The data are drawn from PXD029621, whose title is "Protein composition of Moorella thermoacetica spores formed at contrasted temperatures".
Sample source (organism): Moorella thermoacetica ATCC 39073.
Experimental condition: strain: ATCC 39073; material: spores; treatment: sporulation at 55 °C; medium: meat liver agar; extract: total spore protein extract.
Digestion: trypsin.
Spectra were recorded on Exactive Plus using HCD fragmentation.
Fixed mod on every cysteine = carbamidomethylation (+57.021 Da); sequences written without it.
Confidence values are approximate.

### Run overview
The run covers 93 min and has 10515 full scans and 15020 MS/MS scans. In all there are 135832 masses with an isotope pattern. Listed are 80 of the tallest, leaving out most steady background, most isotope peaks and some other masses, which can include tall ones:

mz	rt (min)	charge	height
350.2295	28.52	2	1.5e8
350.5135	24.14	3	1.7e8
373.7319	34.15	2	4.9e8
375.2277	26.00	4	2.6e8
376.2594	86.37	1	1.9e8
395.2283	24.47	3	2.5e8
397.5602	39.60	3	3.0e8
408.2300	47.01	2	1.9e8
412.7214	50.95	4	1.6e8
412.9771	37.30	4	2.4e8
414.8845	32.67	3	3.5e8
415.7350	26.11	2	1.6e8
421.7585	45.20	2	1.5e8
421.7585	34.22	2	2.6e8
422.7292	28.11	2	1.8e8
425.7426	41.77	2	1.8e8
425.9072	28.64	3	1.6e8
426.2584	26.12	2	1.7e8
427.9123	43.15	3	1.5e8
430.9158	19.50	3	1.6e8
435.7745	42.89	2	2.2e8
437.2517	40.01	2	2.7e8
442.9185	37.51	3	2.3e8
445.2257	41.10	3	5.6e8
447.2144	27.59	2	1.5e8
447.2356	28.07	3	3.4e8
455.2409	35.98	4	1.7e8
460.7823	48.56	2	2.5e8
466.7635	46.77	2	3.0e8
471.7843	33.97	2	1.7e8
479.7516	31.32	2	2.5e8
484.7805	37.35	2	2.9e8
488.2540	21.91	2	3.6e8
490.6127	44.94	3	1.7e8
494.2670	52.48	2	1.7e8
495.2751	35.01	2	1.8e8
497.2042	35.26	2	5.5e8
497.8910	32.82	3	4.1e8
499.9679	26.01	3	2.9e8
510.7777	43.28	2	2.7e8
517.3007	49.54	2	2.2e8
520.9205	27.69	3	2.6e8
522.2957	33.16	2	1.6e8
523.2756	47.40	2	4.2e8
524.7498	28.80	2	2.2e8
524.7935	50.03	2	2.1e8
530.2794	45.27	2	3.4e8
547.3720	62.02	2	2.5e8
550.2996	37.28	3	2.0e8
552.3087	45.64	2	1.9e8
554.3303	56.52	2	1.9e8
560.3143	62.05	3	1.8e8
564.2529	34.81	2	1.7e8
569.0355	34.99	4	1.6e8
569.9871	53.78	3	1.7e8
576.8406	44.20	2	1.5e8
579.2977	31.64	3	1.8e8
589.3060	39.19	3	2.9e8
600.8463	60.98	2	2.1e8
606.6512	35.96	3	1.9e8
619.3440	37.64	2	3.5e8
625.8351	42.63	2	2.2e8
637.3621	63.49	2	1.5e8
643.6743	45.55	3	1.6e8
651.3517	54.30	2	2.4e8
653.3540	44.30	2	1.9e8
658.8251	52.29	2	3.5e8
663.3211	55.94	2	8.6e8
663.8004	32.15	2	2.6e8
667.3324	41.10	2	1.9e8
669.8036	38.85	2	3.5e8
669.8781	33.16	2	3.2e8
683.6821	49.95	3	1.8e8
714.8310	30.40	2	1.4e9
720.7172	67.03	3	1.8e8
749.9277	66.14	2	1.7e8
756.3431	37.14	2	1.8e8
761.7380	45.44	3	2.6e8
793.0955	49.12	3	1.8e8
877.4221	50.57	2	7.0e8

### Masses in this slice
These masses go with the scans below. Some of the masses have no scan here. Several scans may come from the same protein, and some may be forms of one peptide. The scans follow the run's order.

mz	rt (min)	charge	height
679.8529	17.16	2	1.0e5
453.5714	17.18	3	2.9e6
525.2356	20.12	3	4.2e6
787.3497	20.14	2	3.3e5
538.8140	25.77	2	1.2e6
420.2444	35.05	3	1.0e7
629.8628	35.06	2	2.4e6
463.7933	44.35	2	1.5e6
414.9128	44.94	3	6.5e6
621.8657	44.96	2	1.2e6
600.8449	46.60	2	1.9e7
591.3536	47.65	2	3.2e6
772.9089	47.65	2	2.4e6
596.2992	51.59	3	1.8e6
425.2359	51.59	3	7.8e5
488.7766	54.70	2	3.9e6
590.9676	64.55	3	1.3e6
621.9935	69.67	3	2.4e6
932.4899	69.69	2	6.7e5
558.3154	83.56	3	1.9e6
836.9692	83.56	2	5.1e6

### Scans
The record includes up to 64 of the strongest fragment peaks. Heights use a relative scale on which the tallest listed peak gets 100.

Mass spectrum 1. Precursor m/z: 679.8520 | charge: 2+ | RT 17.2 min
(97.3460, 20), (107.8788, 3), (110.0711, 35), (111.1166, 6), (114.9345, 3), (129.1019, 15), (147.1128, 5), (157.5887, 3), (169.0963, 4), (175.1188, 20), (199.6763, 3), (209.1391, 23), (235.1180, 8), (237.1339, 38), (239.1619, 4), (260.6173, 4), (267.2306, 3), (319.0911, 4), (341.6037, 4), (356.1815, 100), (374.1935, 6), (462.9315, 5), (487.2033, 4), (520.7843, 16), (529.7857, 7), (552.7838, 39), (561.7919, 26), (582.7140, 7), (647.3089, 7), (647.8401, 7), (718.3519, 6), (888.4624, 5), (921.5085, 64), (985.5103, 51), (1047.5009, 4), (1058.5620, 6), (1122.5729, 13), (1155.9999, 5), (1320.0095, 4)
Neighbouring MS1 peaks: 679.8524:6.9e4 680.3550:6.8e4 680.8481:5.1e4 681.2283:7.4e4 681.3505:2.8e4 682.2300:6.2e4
Fragment matches: H immonium at 110.0711, int. PA at 169.0963, y1 at 175.1188, a2 at 209.1391, int. HP at 235.1180, b2 at 237.1339, b3-H2O at 356.1815, b3 at 374.1935, y10-H2O++ at 552.7838, y10++ at 561.7919, y5 at 647.3089, y6 at 718.3519, y8 at 888.4624, y9-CH4SO at 921.5085, y9 at 985.5103, y10 at 1122.5729
Match: HVHPAVAPVM[Oxidation]ER
ID confidence: very strong, 99%
Competing matches: none close
From: nicotinate phosphoribosyltransferase (Moth_1836, Q2RHF3)

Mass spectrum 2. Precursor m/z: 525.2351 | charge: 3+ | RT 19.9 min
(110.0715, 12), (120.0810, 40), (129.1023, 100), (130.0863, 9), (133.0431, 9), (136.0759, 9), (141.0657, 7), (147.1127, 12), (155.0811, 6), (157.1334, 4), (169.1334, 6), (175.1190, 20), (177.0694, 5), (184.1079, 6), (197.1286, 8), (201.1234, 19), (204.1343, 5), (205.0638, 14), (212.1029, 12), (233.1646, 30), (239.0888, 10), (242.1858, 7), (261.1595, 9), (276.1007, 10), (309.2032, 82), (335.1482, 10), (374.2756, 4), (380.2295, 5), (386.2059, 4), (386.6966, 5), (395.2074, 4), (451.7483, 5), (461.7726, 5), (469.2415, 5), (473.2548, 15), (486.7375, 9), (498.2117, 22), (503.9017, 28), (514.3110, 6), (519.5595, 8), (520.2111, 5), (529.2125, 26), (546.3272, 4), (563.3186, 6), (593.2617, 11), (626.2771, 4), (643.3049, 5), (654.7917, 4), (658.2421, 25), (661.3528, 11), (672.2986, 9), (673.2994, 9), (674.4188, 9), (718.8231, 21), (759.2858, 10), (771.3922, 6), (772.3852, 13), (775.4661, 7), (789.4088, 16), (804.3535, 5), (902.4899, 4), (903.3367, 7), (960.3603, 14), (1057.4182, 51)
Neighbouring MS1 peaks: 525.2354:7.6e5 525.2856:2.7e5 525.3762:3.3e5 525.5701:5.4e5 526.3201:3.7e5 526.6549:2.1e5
Fragment matches: C(cam) immonium at 133.0431, Y immonium at 136.0759, b2-CH4SO at 141.0657, y1 at 175.1190, a2 at 177.0694, b2 at 205.0638, b3-CH4SO at 212.1029, b3 at 276.1007, y2 at 335.1482, y3 at 498.2117, precursor-CH4SO+++ at 503.9017, precursor-NH3+++ at 519.5595, y9-H2O++ at 520.2111, y9++ at 529.2125, y10++ at 593.2617, y4 at 658.2421, y5 at 759.2858, y7 at 903.3367, y8 at 960.3603, y9 at 1057.4182
Match: M[Oxidation]GAIKPGGSTCYCR
ID confidence: very strong, 99%
Competing matches: none close
From: Cobyrinic acid a,c-diamide synthase (Moth_1204, Q2RJ71)
Likely co-fragmented peptide: FLQDGDKVK, 2+, precursor 525.29. Ions: y1 at 147.1127, b2 at 261.1595, y3 at 374.2756, y5 at 546.3272, y6 at 661.3528, y7 at 789.4088, y8 at 902.4899

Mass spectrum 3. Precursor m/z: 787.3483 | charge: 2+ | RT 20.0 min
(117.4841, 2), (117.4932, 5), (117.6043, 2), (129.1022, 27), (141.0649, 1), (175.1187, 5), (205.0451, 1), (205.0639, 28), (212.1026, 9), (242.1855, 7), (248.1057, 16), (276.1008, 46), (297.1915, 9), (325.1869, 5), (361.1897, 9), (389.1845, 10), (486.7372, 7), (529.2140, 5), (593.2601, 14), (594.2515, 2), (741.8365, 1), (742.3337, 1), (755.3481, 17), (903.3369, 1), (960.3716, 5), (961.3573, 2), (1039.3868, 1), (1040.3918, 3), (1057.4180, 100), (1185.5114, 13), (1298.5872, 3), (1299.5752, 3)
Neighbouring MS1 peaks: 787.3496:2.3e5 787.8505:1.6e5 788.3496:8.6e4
The same neutral mass as scan 2, in a different charge state and at about the same time. The peaks in common include scan 2's b2, b3, y1, y7, y8, y9, y9++ and y10++.
Fragment matches: b2-CH4SO at 141.0649, y1 at 175.1187, b2 at 205.0639, b3-CH4SO at 212.1026, int. IK at 242.1855, a3 at 248.1057, b3 at 276.1008, b4-CH4SO at 325.1869, a4 at 361.1897, b4 at 389.1845, y9++ at 529.2140, y10++ at 593.2601, precursor-CH4SO++ at 755.3481, y7 at 903.3369, y8 at 960.3716, y9-NH3 at 1040.3918, y9 at 1057.4180, y10 at 1185.5114, y11 at 1298.5872
Match: M[Oxidation]GAIKPGGSTCYCR
ID confidence: very strong, 99%
Competing matches: none close
From: Cobyrinic acid a,c-diamide synthase (Moth_1204, Q2RJ71)

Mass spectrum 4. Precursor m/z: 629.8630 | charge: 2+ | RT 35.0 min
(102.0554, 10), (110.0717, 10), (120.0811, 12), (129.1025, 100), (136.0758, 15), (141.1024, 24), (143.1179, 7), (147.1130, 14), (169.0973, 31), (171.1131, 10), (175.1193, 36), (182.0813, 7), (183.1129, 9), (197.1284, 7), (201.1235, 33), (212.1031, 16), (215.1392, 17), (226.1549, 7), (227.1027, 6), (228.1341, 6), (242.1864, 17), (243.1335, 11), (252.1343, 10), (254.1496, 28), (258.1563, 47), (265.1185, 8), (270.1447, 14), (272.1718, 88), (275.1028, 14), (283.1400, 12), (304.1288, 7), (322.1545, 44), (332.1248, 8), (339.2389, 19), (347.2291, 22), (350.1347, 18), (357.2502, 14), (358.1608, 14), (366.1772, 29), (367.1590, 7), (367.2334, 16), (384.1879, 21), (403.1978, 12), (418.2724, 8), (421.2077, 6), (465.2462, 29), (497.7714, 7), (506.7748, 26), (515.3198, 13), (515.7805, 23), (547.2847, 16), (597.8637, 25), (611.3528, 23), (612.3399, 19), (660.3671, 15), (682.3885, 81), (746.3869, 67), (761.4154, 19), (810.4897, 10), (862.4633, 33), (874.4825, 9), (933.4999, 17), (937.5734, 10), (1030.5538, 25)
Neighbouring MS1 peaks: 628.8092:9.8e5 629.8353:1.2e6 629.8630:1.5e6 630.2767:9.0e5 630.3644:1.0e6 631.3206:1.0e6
Fragment matches: a2 at 143.1179, b2 at 171.1131, y1 at 175.1193, b3-H2O at 254.1496, y2-CH4SO at 258.1563, y2 at 322.1545, b4-H2O at 367.2334, precursor-CH4SO++ at 597.8637, y6-CH4SO at 682.3885, y6 at 746.3869, y7-CH4SO at 810.4897, y7 at 874.4825, b9 at 937.5734
Match: LGTLKPIVDM[Oxidation]R
ID confidence: very strong, 99%
Competing matches: none close
From: Cobyrinic acid a,c-diamide synthase (Moth_1204, Q2RJ71)

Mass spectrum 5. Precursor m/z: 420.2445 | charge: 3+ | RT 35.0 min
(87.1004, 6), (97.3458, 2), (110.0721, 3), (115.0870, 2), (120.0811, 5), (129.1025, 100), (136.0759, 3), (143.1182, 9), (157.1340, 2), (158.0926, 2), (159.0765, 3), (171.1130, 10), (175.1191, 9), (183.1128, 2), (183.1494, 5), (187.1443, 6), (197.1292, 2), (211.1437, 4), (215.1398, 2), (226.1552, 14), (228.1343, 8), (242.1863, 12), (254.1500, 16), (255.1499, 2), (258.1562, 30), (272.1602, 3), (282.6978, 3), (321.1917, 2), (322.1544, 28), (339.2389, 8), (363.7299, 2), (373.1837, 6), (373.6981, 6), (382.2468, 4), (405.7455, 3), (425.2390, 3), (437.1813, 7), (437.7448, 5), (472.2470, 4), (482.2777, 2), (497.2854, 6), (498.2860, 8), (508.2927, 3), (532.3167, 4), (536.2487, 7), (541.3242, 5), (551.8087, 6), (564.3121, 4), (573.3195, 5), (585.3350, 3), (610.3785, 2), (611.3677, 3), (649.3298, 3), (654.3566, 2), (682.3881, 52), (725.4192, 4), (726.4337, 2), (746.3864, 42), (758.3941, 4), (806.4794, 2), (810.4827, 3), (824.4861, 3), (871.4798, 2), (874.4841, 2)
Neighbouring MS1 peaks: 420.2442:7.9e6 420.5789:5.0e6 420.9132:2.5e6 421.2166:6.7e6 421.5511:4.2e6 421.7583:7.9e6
Same neutral mass as scan 4, at another charge and at about the same time. Recurring here: scan 4's b2, y1, y2, y6 and y7.
Fragment matches: a2 at 143.1182, y1-NH3 at 158.0926, b2 at 171.1130, y1 at 175.1191, b3-H2O at 254.1500, y2-CH4SO at 258.1562, b3 at 272.1602, y2 at 322.1544, int. LKP at 339.2389, y3-CH4SO at 373.1837, y6++ at 373.6981, y7-CH4SO++ at 405.7455, int. PIVD at 425.2390, y3 at 437.1813, y7++ at 437.7448, y4 at 536.2487, y10-CH4SO++ at 541.3242, y10-H2O++ at 564.3121, y10++ at 573.3195, y5-CH4SO at 585.3350, y5 at 649.3298, y6-CH4SO at 682.3881, y6 at 746.3864, y7-CH4SO at 810.4827, y7 at 874.4841
Match: LGTLKPIVDM[Oxidation]R
ID confidence: very strong, 99%
Competing matches: none close
From: Cobyrinic acid a,c-diamide synthase (Moth_1204, Q2RJ71)

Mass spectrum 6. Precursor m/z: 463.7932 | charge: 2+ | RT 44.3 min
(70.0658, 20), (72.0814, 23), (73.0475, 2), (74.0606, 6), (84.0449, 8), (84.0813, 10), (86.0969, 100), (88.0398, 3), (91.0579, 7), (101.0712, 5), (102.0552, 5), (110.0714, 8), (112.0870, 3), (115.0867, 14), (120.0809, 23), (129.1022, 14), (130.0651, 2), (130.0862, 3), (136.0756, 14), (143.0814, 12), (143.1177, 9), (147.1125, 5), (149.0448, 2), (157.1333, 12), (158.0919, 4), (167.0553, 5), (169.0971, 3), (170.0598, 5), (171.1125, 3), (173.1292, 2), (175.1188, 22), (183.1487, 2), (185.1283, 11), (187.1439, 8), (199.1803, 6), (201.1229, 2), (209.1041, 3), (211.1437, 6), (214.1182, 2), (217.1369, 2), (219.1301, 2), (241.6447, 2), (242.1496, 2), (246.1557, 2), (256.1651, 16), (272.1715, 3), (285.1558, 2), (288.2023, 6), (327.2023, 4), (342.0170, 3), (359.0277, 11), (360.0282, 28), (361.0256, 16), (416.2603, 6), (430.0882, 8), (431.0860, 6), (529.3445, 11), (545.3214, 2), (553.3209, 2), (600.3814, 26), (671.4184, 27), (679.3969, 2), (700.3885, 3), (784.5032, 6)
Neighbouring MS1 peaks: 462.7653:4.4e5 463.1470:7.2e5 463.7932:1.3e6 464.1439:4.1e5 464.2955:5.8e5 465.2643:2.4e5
Fragment matches: Q-NH3 immonium at 84.0449, L/I immonium at 86.0969, Q immonium at 101.0712, R-NH3 immonium at 112.0870, a2 at 115.0867, b2 at 143.0814, int. AL-CO at 157.1333, y1-NH3 at 158.0919, y1 at 175.1188, int. AL at 185.1283, int. IQ at 242.1496, b3 at 256.1651, y2 at 288.2023, b4 at 327.2023, y3 at 416.2603, y4 at 529.3445, y5 at 600.3814, y6 at 671.4184, y7 at 784.5032
Match: AALAAIQIR
ID confidence: very strong, 99%
Competing matches: none close
From: Uncharacterized protein (Moth_0359, Q2RLJ6)

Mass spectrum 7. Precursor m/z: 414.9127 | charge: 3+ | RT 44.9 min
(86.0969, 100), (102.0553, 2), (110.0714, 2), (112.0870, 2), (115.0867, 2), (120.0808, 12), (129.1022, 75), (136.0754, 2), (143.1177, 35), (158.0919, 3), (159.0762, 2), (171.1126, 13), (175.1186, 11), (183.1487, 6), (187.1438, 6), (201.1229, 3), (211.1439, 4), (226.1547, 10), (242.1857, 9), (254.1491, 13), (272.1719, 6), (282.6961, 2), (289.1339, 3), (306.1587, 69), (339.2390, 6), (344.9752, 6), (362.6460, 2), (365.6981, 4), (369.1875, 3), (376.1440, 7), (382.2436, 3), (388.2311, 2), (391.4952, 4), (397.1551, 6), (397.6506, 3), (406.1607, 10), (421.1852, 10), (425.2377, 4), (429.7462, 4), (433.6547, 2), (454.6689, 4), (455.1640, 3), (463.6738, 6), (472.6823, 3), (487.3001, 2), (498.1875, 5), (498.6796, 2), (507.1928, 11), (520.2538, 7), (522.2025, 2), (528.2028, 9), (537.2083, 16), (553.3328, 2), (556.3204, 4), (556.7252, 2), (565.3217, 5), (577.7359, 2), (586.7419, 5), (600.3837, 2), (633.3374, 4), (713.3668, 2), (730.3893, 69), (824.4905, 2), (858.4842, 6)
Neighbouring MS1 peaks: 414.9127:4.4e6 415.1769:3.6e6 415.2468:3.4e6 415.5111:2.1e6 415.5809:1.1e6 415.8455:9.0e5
Compared with scan 4, the neutral mass is about 16.00 Da lighter. Shared peaks include scan 4's b2 and y1. Moved by the same mass: that scan's y2 to 306.1587, y6 to 730.3893, y7 to 858.4842.
Fragment matches: L/I immonium at 86.0969, R-NH3 immonium at 112.0870, a2 at 143.1177, y1-NH3 at 158.0919, int. GT at 159.0762, b2 at 171.1126, y1 at 175.1186, int. PI-CO at 183.1487, int. PI at 211.1439, int. KP at 226.1547, int. LK at 242.1857, b3-H2O at 254.1491, y2-NH3 at 289.1339, y2 at 306.1587, int. LKP at 339.2390, y6++ at 365.6981, y3 at 421.1852, int. PIVD at 425.2377, y7++ at 429.7462, y4 at 520.2538, y10-H2O++ at 556.3204, y10++ at 565.3217, y5 at 633.3374, y6-NH3 at 713.3668, y6 at 730.3893, y7 at 858.4842
Match: LGTLKPIVDMR
ID confidence: very strong, 99%
Competing matches: none close
From: Cobyrinic acid a,c-diamide synthase (Moth_1204, Q2RJ71)

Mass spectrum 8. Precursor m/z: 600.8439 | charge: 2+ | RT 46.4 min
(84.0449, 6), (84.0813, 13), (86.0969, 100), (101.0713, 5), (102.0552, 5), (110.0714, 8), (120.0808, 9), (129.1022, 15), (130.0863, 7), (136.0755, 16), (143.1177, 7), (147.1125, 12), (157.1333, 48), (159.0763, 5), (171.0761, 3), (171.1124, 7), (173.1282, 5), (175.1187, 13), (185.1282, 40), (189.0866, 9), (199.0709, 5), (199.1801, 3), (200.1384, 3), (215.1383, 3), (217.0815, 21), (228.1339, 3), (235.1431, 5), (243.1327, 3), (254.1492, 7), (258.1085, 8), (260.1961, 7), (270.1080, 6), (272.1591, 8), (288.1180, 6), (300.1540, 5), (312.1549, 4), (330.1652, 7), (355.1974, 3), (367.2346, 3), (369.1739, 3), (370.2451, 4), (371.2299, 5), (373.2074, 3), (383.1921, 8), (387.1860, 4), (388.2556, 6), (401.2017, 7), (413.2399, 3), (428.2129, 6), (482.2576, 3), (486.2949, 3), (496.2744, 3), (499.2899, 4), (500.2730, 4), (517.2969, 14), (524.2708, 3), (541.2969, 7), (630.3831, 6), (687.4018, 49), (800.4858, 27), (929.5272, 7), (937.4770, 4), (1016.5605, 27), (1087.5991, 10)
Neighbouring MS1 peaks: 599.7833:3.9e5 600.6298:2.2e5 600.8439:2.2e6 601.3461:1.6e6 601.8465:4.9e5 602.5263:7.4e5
Fragment matches: E-H2O immonium at 84.0449, K-NH3 immonium at 84.0813, L/I immonium at 86.0969, Q immonium at 101.0713, E immonium at 102.0552, y1-H2O at 129.1022, y1-NH3 at 130.0863, int. LG-CO at 143.1177, y1 at 147.1125, a2 at 157.1333, int. AS at 159.0763, int. LG at 171.1124, b2 at 185.1282, int. SE-CO at 189.0866, int. SE-H2O at 199.0709, int. EL-CO at 215.1383, int. SE at 217.0815, int. EL at 243.1327, b3-H2O at 254.1492, int. EQ at 258.1085, y2 at 260.1961, int. ASE-H2O at 270.1080, b3 at 272.1591, int. ASE at 288.1180, int. ELG at 300.1540, int. SEL-H2O at 312.1549, int. SEL at 330.1652, y3-H2O at 370.2451, y3-NH3 at 371.2299, a4 at 373.2074, b4-H2O at 383.1921, int. SELG at 387.1860, y3 at 388.2556, b4 at 401.2017, int. ELGI at 413.2399, int. GIEQ at 428.2129, b5-H2O at 496.2744, y4-H2O at 499.2899, y4-NH3 at 500.2730, y4 at 517.2969, y5 at 630.3831, y6 at 687.4018, y7 at 800.4858, y8 at 929.5272, y9 at 1016.5605, y10 at 1087.5991
Match: LASELGIEQIK
ID confidence: very strong, 99%
Competing matches: none close
From: Cobyrinic acid a,c-diamide synthase (Moth_1204, Q2RJ71)

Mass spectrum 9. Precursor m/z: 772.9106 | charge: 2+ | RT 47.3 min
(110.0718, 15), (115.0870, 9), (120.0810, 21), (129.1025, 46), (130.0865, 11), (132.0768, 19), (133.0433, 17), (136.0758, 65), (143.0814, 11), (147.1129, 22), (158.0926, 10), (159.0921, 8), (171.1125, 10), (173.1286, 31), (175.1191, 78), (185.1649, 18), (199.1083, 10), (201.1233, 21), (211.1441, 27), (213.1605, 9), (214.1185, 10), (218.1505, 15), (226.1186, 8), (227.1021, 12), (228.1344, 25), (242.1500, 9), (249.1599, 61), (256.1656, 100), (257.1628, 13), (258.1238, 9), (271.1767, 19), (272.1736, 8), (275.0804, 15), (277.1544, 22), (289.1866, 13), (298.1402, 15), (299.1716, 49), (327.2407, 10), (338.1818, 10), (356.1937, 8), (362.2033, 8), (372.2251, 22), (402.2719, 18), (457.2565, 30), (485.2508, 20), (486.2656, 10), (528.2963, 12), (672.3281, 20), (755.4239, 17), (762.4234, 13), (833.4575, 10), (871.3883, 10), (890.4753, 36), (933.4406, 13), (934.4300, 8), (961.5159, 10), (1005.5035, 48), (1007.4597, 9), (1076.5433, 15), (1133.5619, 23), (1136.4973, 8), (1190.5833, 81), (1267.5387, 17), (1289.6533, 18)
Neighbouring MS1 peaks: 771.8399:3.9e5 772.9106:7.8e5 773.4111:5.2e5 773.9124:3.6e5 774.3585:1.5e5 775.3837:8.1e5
Fragment matches: a2 at 115.0870, y1-H2O at 129.1025, y1-NH3 at 130.0865, C(cam) immonium at 133.0433, b2 at 143.0814, y1 at 147.1129, y2-NH3 at 201.1233, int. VGG at 214.1185, y2 at 218.1505, b3 at 256.1656, y3-H2O at 271.1767, y3 at 289.1866, y4 at 402.2719, y7 at 762.4234, y8 at 833.4575, y9 at 890.4753, y10 at 1005.5035, y11 at 1076.5433, y12 at 1133.5619, y13 at 1190.5833, y14 at 1289.6533
Match: AAIVGGADGASCILAAK
ID confidence: very strong, 99%
Competing matches: none close
From: nicotinate phosphoribosyltransferase (Moth_1836, Q2RHF3)

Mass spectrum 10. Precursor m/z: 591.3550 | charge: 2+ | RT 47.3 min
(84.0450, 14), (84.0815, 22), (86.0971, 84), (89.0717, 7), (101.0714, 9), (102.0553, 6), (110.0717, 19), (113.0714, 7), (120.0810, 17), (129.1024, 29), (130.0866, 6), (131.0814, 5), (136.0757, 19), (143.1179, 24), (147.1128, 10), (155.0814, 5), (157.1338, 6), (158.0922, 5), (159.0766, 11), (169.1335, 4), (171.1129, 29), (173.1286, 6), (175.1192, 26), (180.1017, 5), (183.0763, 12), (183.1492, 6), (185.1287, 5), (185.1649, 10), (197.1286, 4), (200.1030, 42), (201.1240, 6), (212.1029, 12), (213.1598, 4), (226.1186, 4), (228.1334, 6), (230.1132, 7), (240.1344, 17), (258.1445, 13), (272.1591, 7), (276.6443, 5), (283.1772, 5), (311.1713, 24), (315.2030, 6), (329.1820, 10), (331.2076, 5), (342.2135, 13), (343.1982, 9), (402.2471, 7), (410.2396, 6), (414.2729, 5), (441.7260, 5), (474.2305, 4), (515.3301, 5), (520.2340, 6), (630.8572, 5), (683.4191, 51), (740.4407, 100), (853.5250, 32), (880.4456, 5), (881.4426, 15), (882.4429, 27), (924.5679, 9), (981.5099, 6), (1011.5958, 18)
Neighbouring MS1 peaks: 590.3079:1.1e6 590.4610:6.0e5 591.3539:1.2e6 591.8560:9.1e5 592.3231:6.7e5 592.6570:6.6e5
Fragment matches: L/I immonium at 86.0971, int. AS-CO at 131.0814, a2 at 143.1179, int. GP at 155.0814, int. AL-CO at 157.1338, y1-NH3 at 158.0922, int. AS at 159.0766, b2 at 171.1129, y1 at 175.1192, int. AL at 185.1287, int. ASA-H2O at 212.1029, int. GPA at 226.1186, int. AGV at 228.1334, int. ASA at 230.1132, b3-H2O at 240.1344, b3 at 258.1445, int. SAL at 272.1591, b4-H2O at 311.1713, b4 at 329.1820, y3 at 331.2076, y7++ at 342.2135, int. ASAL at 343.1982, y4 at 402.2471, int. PALAG at 410.2396, y5 at 515.3301, y7 at 683.4191, y8 at 740.4407, y9 at 853.5250, y10 at 924.5679, y11 at 1011.5958
Match: VASALGPALAGVR
ID confidence: very strong, 99%
Competing matches: none close
From: nicotinate phosphoribosyltransferase (Moth_1836, Q2RHF3)

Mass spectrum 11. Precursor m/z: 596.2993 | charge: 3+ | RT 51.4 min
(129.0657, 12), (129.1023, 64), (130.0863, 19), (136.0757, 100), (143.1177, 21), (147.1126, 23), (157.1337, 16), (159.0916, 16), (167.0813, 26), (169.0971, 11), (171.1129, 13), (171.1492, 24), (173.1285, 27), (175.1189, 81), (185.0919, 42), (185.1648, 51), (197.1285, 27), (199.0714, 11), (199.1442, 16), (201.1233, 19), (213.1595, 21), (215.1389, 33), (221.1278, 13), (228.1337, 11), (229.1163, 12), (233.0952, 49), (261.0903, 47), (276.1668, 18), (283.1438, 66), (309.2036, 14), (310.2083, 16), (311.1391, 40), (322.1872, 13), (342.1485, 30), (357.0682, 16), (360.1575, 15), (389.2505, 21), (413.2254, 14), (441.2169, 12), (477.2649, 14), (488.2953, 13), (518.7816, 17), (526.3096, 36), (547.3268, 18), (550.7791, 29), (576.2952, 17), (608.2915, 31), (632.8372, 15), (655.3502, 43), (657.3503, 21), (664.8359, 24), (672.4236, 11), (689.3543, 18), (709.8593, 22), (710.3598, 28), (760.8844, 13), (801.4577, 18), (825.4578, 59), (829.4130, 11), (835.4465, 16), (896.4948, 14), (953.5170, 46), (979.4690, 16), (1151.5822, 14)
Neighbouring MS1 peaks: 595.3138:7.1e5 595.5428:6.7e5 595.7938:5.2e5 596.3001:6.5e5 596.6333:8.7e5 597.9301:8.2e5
Fragment matches: y1 at 175.1189, a2 at 233.0952, b2 at 261.0903, y2 at 276.1668, b3-H2O at 342.1485, b3 at 360.1575, y3 at 389.2505, b4-H2O at 441.2169, y9++ at 477.2649, y10-CH4SO++ at 518.7816, y4 at 526.3096, y10++ at 550.7791, y11-CH4SO++ at 576.2952, y11++ at 608.2915, y12-CH4SO++ at 632.8372, y5 at 655.3502, y12++ at 664.8359, y7 at 825.4578, y8 at 896.4948, y9 at 953.5170, y11-CH4SO at 1151.5822
Match: EMVVLDM[Oxidation]GAGIEHLTR
ID confidence: very strong, 99%
Competing matches: none close
From: Cobyrinic acid a,c-diamide synthase (Moth_1204, Q2RJ71)

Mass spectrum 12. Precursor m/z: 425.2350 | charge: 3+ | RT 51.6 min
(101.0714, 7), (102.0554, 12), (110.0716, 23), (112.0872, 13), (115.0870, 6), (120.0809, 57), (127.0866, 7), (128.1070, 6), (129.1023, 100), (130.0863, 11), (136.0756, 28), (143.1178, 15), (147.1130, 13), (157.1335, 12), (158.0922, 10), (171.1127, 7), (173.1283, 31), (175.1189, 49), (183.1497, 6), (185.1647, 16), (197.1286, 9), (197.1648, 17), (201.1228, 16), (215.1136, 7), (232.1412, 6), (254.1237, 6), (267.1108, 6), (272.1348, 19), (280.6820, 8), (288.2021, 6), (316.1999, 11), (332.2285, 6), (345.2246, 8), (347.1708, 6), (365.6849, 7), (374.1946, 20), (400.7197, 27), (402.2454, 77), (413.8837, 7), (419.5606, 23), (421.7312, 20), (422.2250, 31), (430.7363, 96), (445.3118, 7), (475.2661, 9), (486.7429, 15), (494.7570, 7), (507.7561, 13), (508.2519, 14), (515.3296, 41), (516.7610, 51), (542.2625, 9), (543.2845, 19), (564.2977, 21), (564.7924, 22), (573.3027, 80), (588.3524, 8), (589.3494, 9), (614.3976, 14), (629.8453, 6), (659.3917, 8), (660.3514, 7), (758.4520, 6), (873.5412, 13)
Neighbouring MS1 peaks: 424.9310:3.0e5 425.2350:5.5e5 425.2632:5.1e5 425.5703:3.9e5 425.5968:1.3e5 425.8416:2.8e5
Fragment matches: a1 at 101.0714, R-NH3 immonium at 112.0872, y1-NH3 at 158.0922, y1 at 175.1189, y2-NH3 at 215.1136, y2 at 232.1412, y3 at 345.2246, precursor-NH3+++ at 419.5606, y5 at 515.3296
Match: QDILAM[Oxidation]AGLLGR
ID confidence: very weak, 35%
Competing matches: anything else - moderate, 65%
From: ABC transporter related protein (Moth_1900, Q2RH89), if the peptide is right

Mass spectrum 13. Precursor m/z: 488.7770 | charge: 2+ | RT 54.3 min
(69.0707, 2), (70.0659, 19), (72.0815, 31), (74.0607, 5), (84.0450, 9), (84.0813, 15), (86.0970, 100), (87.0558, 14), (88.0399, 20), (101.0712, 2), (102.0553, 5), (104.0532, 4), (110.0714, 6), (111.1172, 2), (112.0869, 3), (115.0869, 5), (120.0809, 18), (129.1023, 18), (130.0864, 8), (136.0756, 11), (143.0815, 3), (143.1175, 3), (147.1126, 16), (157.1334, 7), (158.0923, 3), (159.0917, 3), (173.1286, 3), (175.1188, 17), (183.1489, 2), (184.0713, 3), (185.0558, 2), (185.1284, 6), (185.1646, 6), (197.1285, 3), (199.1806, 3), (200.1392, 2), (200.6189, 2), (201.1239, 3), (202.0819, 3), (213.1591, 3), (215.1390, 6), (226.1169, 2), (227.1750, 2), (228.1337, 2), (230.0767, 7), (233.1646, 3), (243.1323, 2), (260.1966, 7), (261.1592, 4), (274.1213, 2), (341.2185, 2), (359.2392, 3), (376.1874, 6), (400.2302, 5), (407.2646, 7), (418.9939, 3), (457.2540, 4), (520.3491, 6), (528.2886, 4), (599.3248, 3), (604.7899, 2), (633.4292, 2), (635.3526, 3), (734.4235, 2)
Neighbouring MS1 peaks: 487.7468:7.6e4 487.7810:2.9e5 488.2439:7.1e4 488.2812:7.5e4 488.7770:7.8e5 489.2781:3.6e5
Fragment matches: K-NH3 immonium at 84.0813, L/I immonium at 86.0970, a1 at 87.0558, D immonium at 88.0399, F immonium at 120.0809, y1-H2O at 129.1023, y1-NH3 at 130.0864, y1 at 147.1126, a2 at 202.0819, b2 at 230.0767, y2 at 260.1966, int. NIL at 341.2185, y3 at 407.2646, y4 at 520.3491, y5 at 633.4292
Match: NDNILFLK
ID confidence: very strong, 99%
Competing matches: none close
From: Cobyrinic acid a,c-diamide synthase (Moth_1204, Q2RJ71)

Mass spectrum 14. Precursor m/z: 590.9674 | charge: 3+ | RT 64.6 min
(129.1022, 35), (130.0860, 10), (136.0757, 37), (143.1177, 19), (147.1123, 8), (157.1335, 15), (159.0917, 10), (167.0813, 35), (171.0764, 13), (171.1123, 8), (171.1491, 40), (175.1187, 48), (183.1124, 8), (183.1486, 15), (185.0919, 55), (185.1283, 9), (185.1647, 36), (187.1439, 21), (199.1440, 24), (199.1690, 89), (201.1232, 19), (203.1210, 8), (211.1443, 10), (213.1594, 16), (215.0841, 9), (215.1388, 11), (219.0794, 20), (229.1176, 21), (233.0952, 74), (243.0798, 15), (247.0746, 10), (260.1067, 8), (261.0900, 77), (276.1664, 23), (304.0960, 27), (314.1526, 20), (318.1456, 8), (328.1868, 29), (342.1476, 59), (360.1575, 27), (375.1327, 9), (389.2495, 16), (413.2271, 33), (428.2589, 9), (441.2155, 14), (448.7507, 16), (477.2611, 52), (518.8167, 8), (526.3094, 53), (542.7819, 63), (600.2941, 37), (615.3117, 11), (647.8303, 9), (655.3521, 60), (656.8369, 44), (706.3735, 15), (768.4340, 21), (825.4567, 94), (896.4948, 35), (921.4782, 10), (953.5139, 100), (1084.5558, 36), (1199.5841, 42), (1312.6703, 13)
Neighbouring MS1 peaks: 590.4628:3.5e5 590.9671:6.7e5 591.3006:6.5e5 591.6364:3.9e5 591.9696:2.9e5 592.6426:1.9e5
Against scan 11, this peptide measures about 16.00 Da lighter. Shared peaks include that scan's y2, y3, y4, y5, y7, y8, y9 and y9++. Shifted by that mass, divided by the ion's charge: that scan's y10++ to 542.7819, y11++ to 600.2941, y12++ to 656.8369.
Fragment matches: int. GI-CO at 143.1177, int. GI at 171.1123, int. VV-CO at 171.1491, y1 at 175.1187, int. VL-CO at 185.1647, int. LT-CO at 187.1439, int. VV at 199.1440, int. LD-CO at 201.1232, int. VL at 213.1594, int. LT at 215.1388, int. DM-CO at 219.0794, int. LD at 229.1176, a2 at 233.0952, b2-H2O at 243.0798, int. DM at 247.0746, int. MGA at 260.1067, b2 at 261.0900, y2 at 276.1664, int. DMG at 304.0960, int. VLD at 328.1868, b3-H2O at 342.1476, b3 at 360.1575, int. DMGA at 375.1327, y3 at 389.2495, b4-H2O at 441.2155, y8++ at 448.7507, y9++ at 477.2611, y4 at 526.3094, y10++ at 542.7819, y11++ at 600.2941, y12-H2O++ at 647.8303, y5 at 655.3521, y12++ at 656.8369, y13++ at 706.3735, y6 at 768.4340, y7 at 825.4567, y8 at 896.4948, y9 at 953.5139, y10 at 1084.5558, y11 at 1199.5841, y12 at 1312.6703
Match: EMVVLDMGAGIEHLTR
ID confidence: very strong, 99%
Competing matches: none close
From: Cobyrinic acid a,c-diamide synthase (Moth_1204, Q2RJ71)

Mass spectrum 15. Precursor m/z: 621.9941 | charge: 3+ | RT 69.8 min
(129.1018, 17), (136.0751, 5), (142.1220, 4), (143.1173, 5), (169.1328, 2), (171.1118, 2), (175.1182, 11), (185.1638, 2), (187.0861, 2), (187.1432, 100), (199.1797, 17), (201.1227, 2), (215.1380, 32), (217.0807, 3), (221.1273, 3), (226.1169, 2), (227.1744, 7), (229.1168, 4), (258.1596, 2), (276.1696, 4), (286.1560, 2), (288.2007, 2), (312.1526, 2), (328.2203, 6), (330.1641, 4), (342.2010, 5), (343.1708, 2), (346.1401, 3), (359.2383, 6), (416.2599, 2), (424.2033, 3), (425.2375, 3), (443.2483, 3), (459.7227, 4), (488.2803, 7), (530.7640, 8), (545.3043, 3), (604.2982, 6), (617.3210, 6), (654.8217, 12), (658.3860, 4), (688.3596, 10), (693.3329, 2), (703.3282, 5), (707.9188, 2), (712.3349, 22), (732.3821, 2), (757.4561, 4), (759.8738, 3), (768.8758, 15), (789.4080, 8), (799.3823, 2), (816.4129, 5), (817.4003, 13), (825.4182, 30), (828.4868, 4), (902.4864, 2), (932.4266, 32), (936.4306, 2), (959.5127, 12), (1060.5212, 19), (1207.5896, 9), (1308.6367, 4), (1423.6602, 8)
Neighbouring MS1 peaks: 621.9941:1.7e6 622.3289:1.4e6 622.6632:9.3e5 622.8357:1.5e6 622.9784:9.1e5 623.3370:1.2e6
Fragment matches: y1 at 175.1182, a2 at 187.1432, int. IL-CO at 199.1797, int. ID-CO at 201.1227, b2 at 215.1380, int. DT at 217.0807, int. IL at 227.1744, int. ID at 229.1168, int. FK at 276.1696, y2 at 288.2007, int. IDT-H2O at 312.1526, b3 at 328.2203, int. IDT at 330.1641, int. LID at 342.2010, y3 at 359.2383, int. LIDT at 443.2483, y4 at 488.2803, y9++ at 530.7640, y10++ at 604.2982, y5 at 617.3210, y11++ at 654.8217, y6 at 688.3596, y12-H2O++ at 703.3282, y12++ at 712.3349, y13-H2O++ at 759.8738, y13++ at 768.8758, y14-H2O++ at 816.4129, y7 at 817.4003, y14++ at 825.4182, y8 at 932.4266, y9 at 1060.5212, y10 at 1207.5896, y11 at 1308.6367, y12 at 1423.6602
Match: TILIDTFKDEAEEALR
ID confidence: very strong, 99%
Competing matches: none close
From: nicotinate phosphoribosyltransferase (Moth_1836, Q2RHF3)

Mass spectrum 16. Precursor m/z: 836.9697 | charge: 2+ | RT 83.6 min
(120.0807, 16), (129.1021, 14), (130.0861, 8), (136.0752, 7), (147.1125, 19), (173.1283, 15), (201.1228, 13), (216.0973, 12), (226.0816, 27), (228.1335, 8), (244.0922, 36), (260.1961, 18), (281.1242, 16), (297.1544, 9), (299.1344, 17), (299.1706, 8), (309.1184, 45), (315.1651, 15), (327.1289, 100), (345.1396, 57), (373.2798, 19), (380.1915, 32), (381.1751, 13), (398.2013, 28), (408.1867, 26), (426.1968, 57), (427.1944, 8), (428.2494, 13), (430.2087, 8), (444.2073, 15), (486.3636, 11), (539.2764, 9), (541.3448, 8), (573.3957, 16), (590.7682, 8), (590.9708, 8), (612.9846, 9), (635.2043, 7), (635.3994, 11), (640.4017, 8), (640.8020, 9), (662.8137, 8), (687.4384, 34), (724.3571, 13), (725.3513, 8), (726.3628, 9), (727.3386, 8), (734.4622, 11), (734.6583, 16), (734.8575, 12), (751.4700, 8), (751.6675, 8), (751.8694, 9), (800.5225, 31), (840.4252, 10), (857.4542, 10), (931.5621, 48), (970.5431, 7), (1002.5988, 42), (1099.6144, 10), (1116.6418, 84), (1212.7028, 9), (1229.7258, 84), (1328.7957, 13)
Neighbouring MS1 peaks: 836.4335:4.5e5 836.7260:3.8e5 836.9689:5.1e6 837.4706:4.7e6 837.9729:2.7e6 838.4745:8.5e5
Fragment matches: y1-H2O at 129.1021, y1-NH3 at 130.0861, y1 at 147.1125, int. TV-CO at 173.1283, int. TV at 201.1228, a2 at 216.0973, b2-H2O at 226.0816, int. LN at 228.1335, b2 at 244.0922, y2 at 260.1961, int. NTV-H2O at 297.1544, int. LNA at 299.1706, int. NTV at 315.1651, b3-H2O at 327.1289, b3 at 345.1396, y3 at 373.2798, b4-H2O at 426.1968, int. NTVL at 428.2494, int. LNAM at 430.2087, b4 at 444.2073, y4 at 486.3636, b5-H2O at 539.2764, y5 at 573.3957, y6 at 687.4384, b7-H2O at 724.3571, b7-NH3 at 725.3513, y7 at 800.5225, y8 at 931.5621, y9 at 1002.5988, y10-NH3 at 1099.6144, y10 at 1116.6418, y11-NH3 at 1212.7028, y11 at 1229.7258, y12 at 1328.7957
Match: ENTVLNAMINSLLLK
ID confidence: very strong, 99%
Competing matches: none close
From: Cobyrinic acid a,c-diamide synthase (Moth_1204, Q2RJ71)

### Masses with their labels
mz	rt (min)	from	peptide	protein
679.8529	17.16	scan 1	HVHPAVAPVM[Oxidation]ER	nicotinate phosphoribosyltransferase (Q2RHF3)
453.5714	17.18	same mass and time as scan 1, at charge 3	HVHPAVAPVM[Oxidation]ER	nicotinate phosphoribosyltransferase (Q2RHF3)
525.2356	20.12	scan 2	M[Oxidation]GAIKPGGSTCYCR	Cobyrinic acid a,c-diamide synthase (Q2RJ71)
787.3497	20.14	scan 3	M[Oxidation]GAIKPGGSTCYCR	Cobyrinic acid a,c-diamide synthase (Q2RJ71)
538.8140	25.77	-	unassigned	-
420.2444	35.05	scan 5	LGTLKPIVDM[Oxidation]R	Cobyrinic acid a,c-diamide synthase (Q2RJ71)
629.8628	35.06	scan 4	LGTLKPIVDM[Oxidation]R	Cobyrinic acid a,c-diamide synthase (Q2RJ71)
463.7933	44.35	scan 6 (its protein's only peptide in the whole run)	AALAAIQIR	Uncharacterized protein (Q2RLJ6) (rests on one peptide)
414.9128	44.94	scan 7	LGTLKPIVDMR	Cobyrinic acid a,c-diamide synthase (Q2RJ71)
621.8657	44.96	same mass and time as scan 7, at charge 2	LGTLKPIVDMR	Cobyrinic acid a,c-diamide synthase (Q2RJ71)
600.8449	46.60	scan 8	LASELGIEQIK	Cobyrinic acid a,c-diamide synthase (Q2RJ71)
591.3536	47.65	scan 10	VASALGPALAGVR	nicotinate phosphoribosyltransferase (Q2RHF3)
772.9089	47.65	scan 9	AAIVGGADGASCILAAK	nicotinate phosphoribosyltransferase (Q2RHF3)
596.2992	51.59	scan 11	EMVVLDM[Oxidation]GAGIEHLTR	Cobyrinic acid a,c-diamide synthase (Q2RJ71)
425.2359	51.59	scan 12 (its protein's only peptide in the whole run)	QDILAM[Oxidation]AGLLGR (only a guess)	ABC transporter related protein (Q2RH89), if the peptide is right (rests on one peptide)
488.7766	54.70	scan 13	NDNILFLK	Cobyrinic acid a,c-diamide synthase (Q2RJ71)
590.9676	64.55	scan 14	EMVVLDMGAGIEHLTR	Cobyrinic acid a,c-diamide synthase (Q2RJ71)
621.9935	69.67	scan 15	TILIDTFKDEAEEALR	nicotinate phosphoribosyltransferase (Q2RHF3)
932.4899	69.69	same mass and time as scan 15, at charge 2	TILIDTFKDEAEEALR	nicotinate phosphoribosyltransferase (Q2RHF3)
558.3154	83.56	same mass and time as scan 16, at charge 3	ENTVLNAMINSLLLK	Cobyrinic acid a,c-diamide synthase (Q2RJ71)
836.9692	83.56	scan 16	ENTVLNAMINSLLLK	Cobyrinic acid a,c-diamide synthase (Q2RJ71)

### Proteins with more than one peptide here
- Scans 1, 9, 10 and 15: 4 peptides of nicotinate phosphoribosyltransferase (Moth_1836, Q2RHF3). These scans cover residues 152-180 and 219-247 of its 346 residues.
- Scans 2, 3, 4, 5, 7, 8, 11, 13, 14 and 16: 6 peptides of Cobyrinic acid a,c-diamide synthase (Moth_1204, Q2RJ71). These scans cover residues 53-63, 94-130, 133-148 and 177-187 of its 249 residues.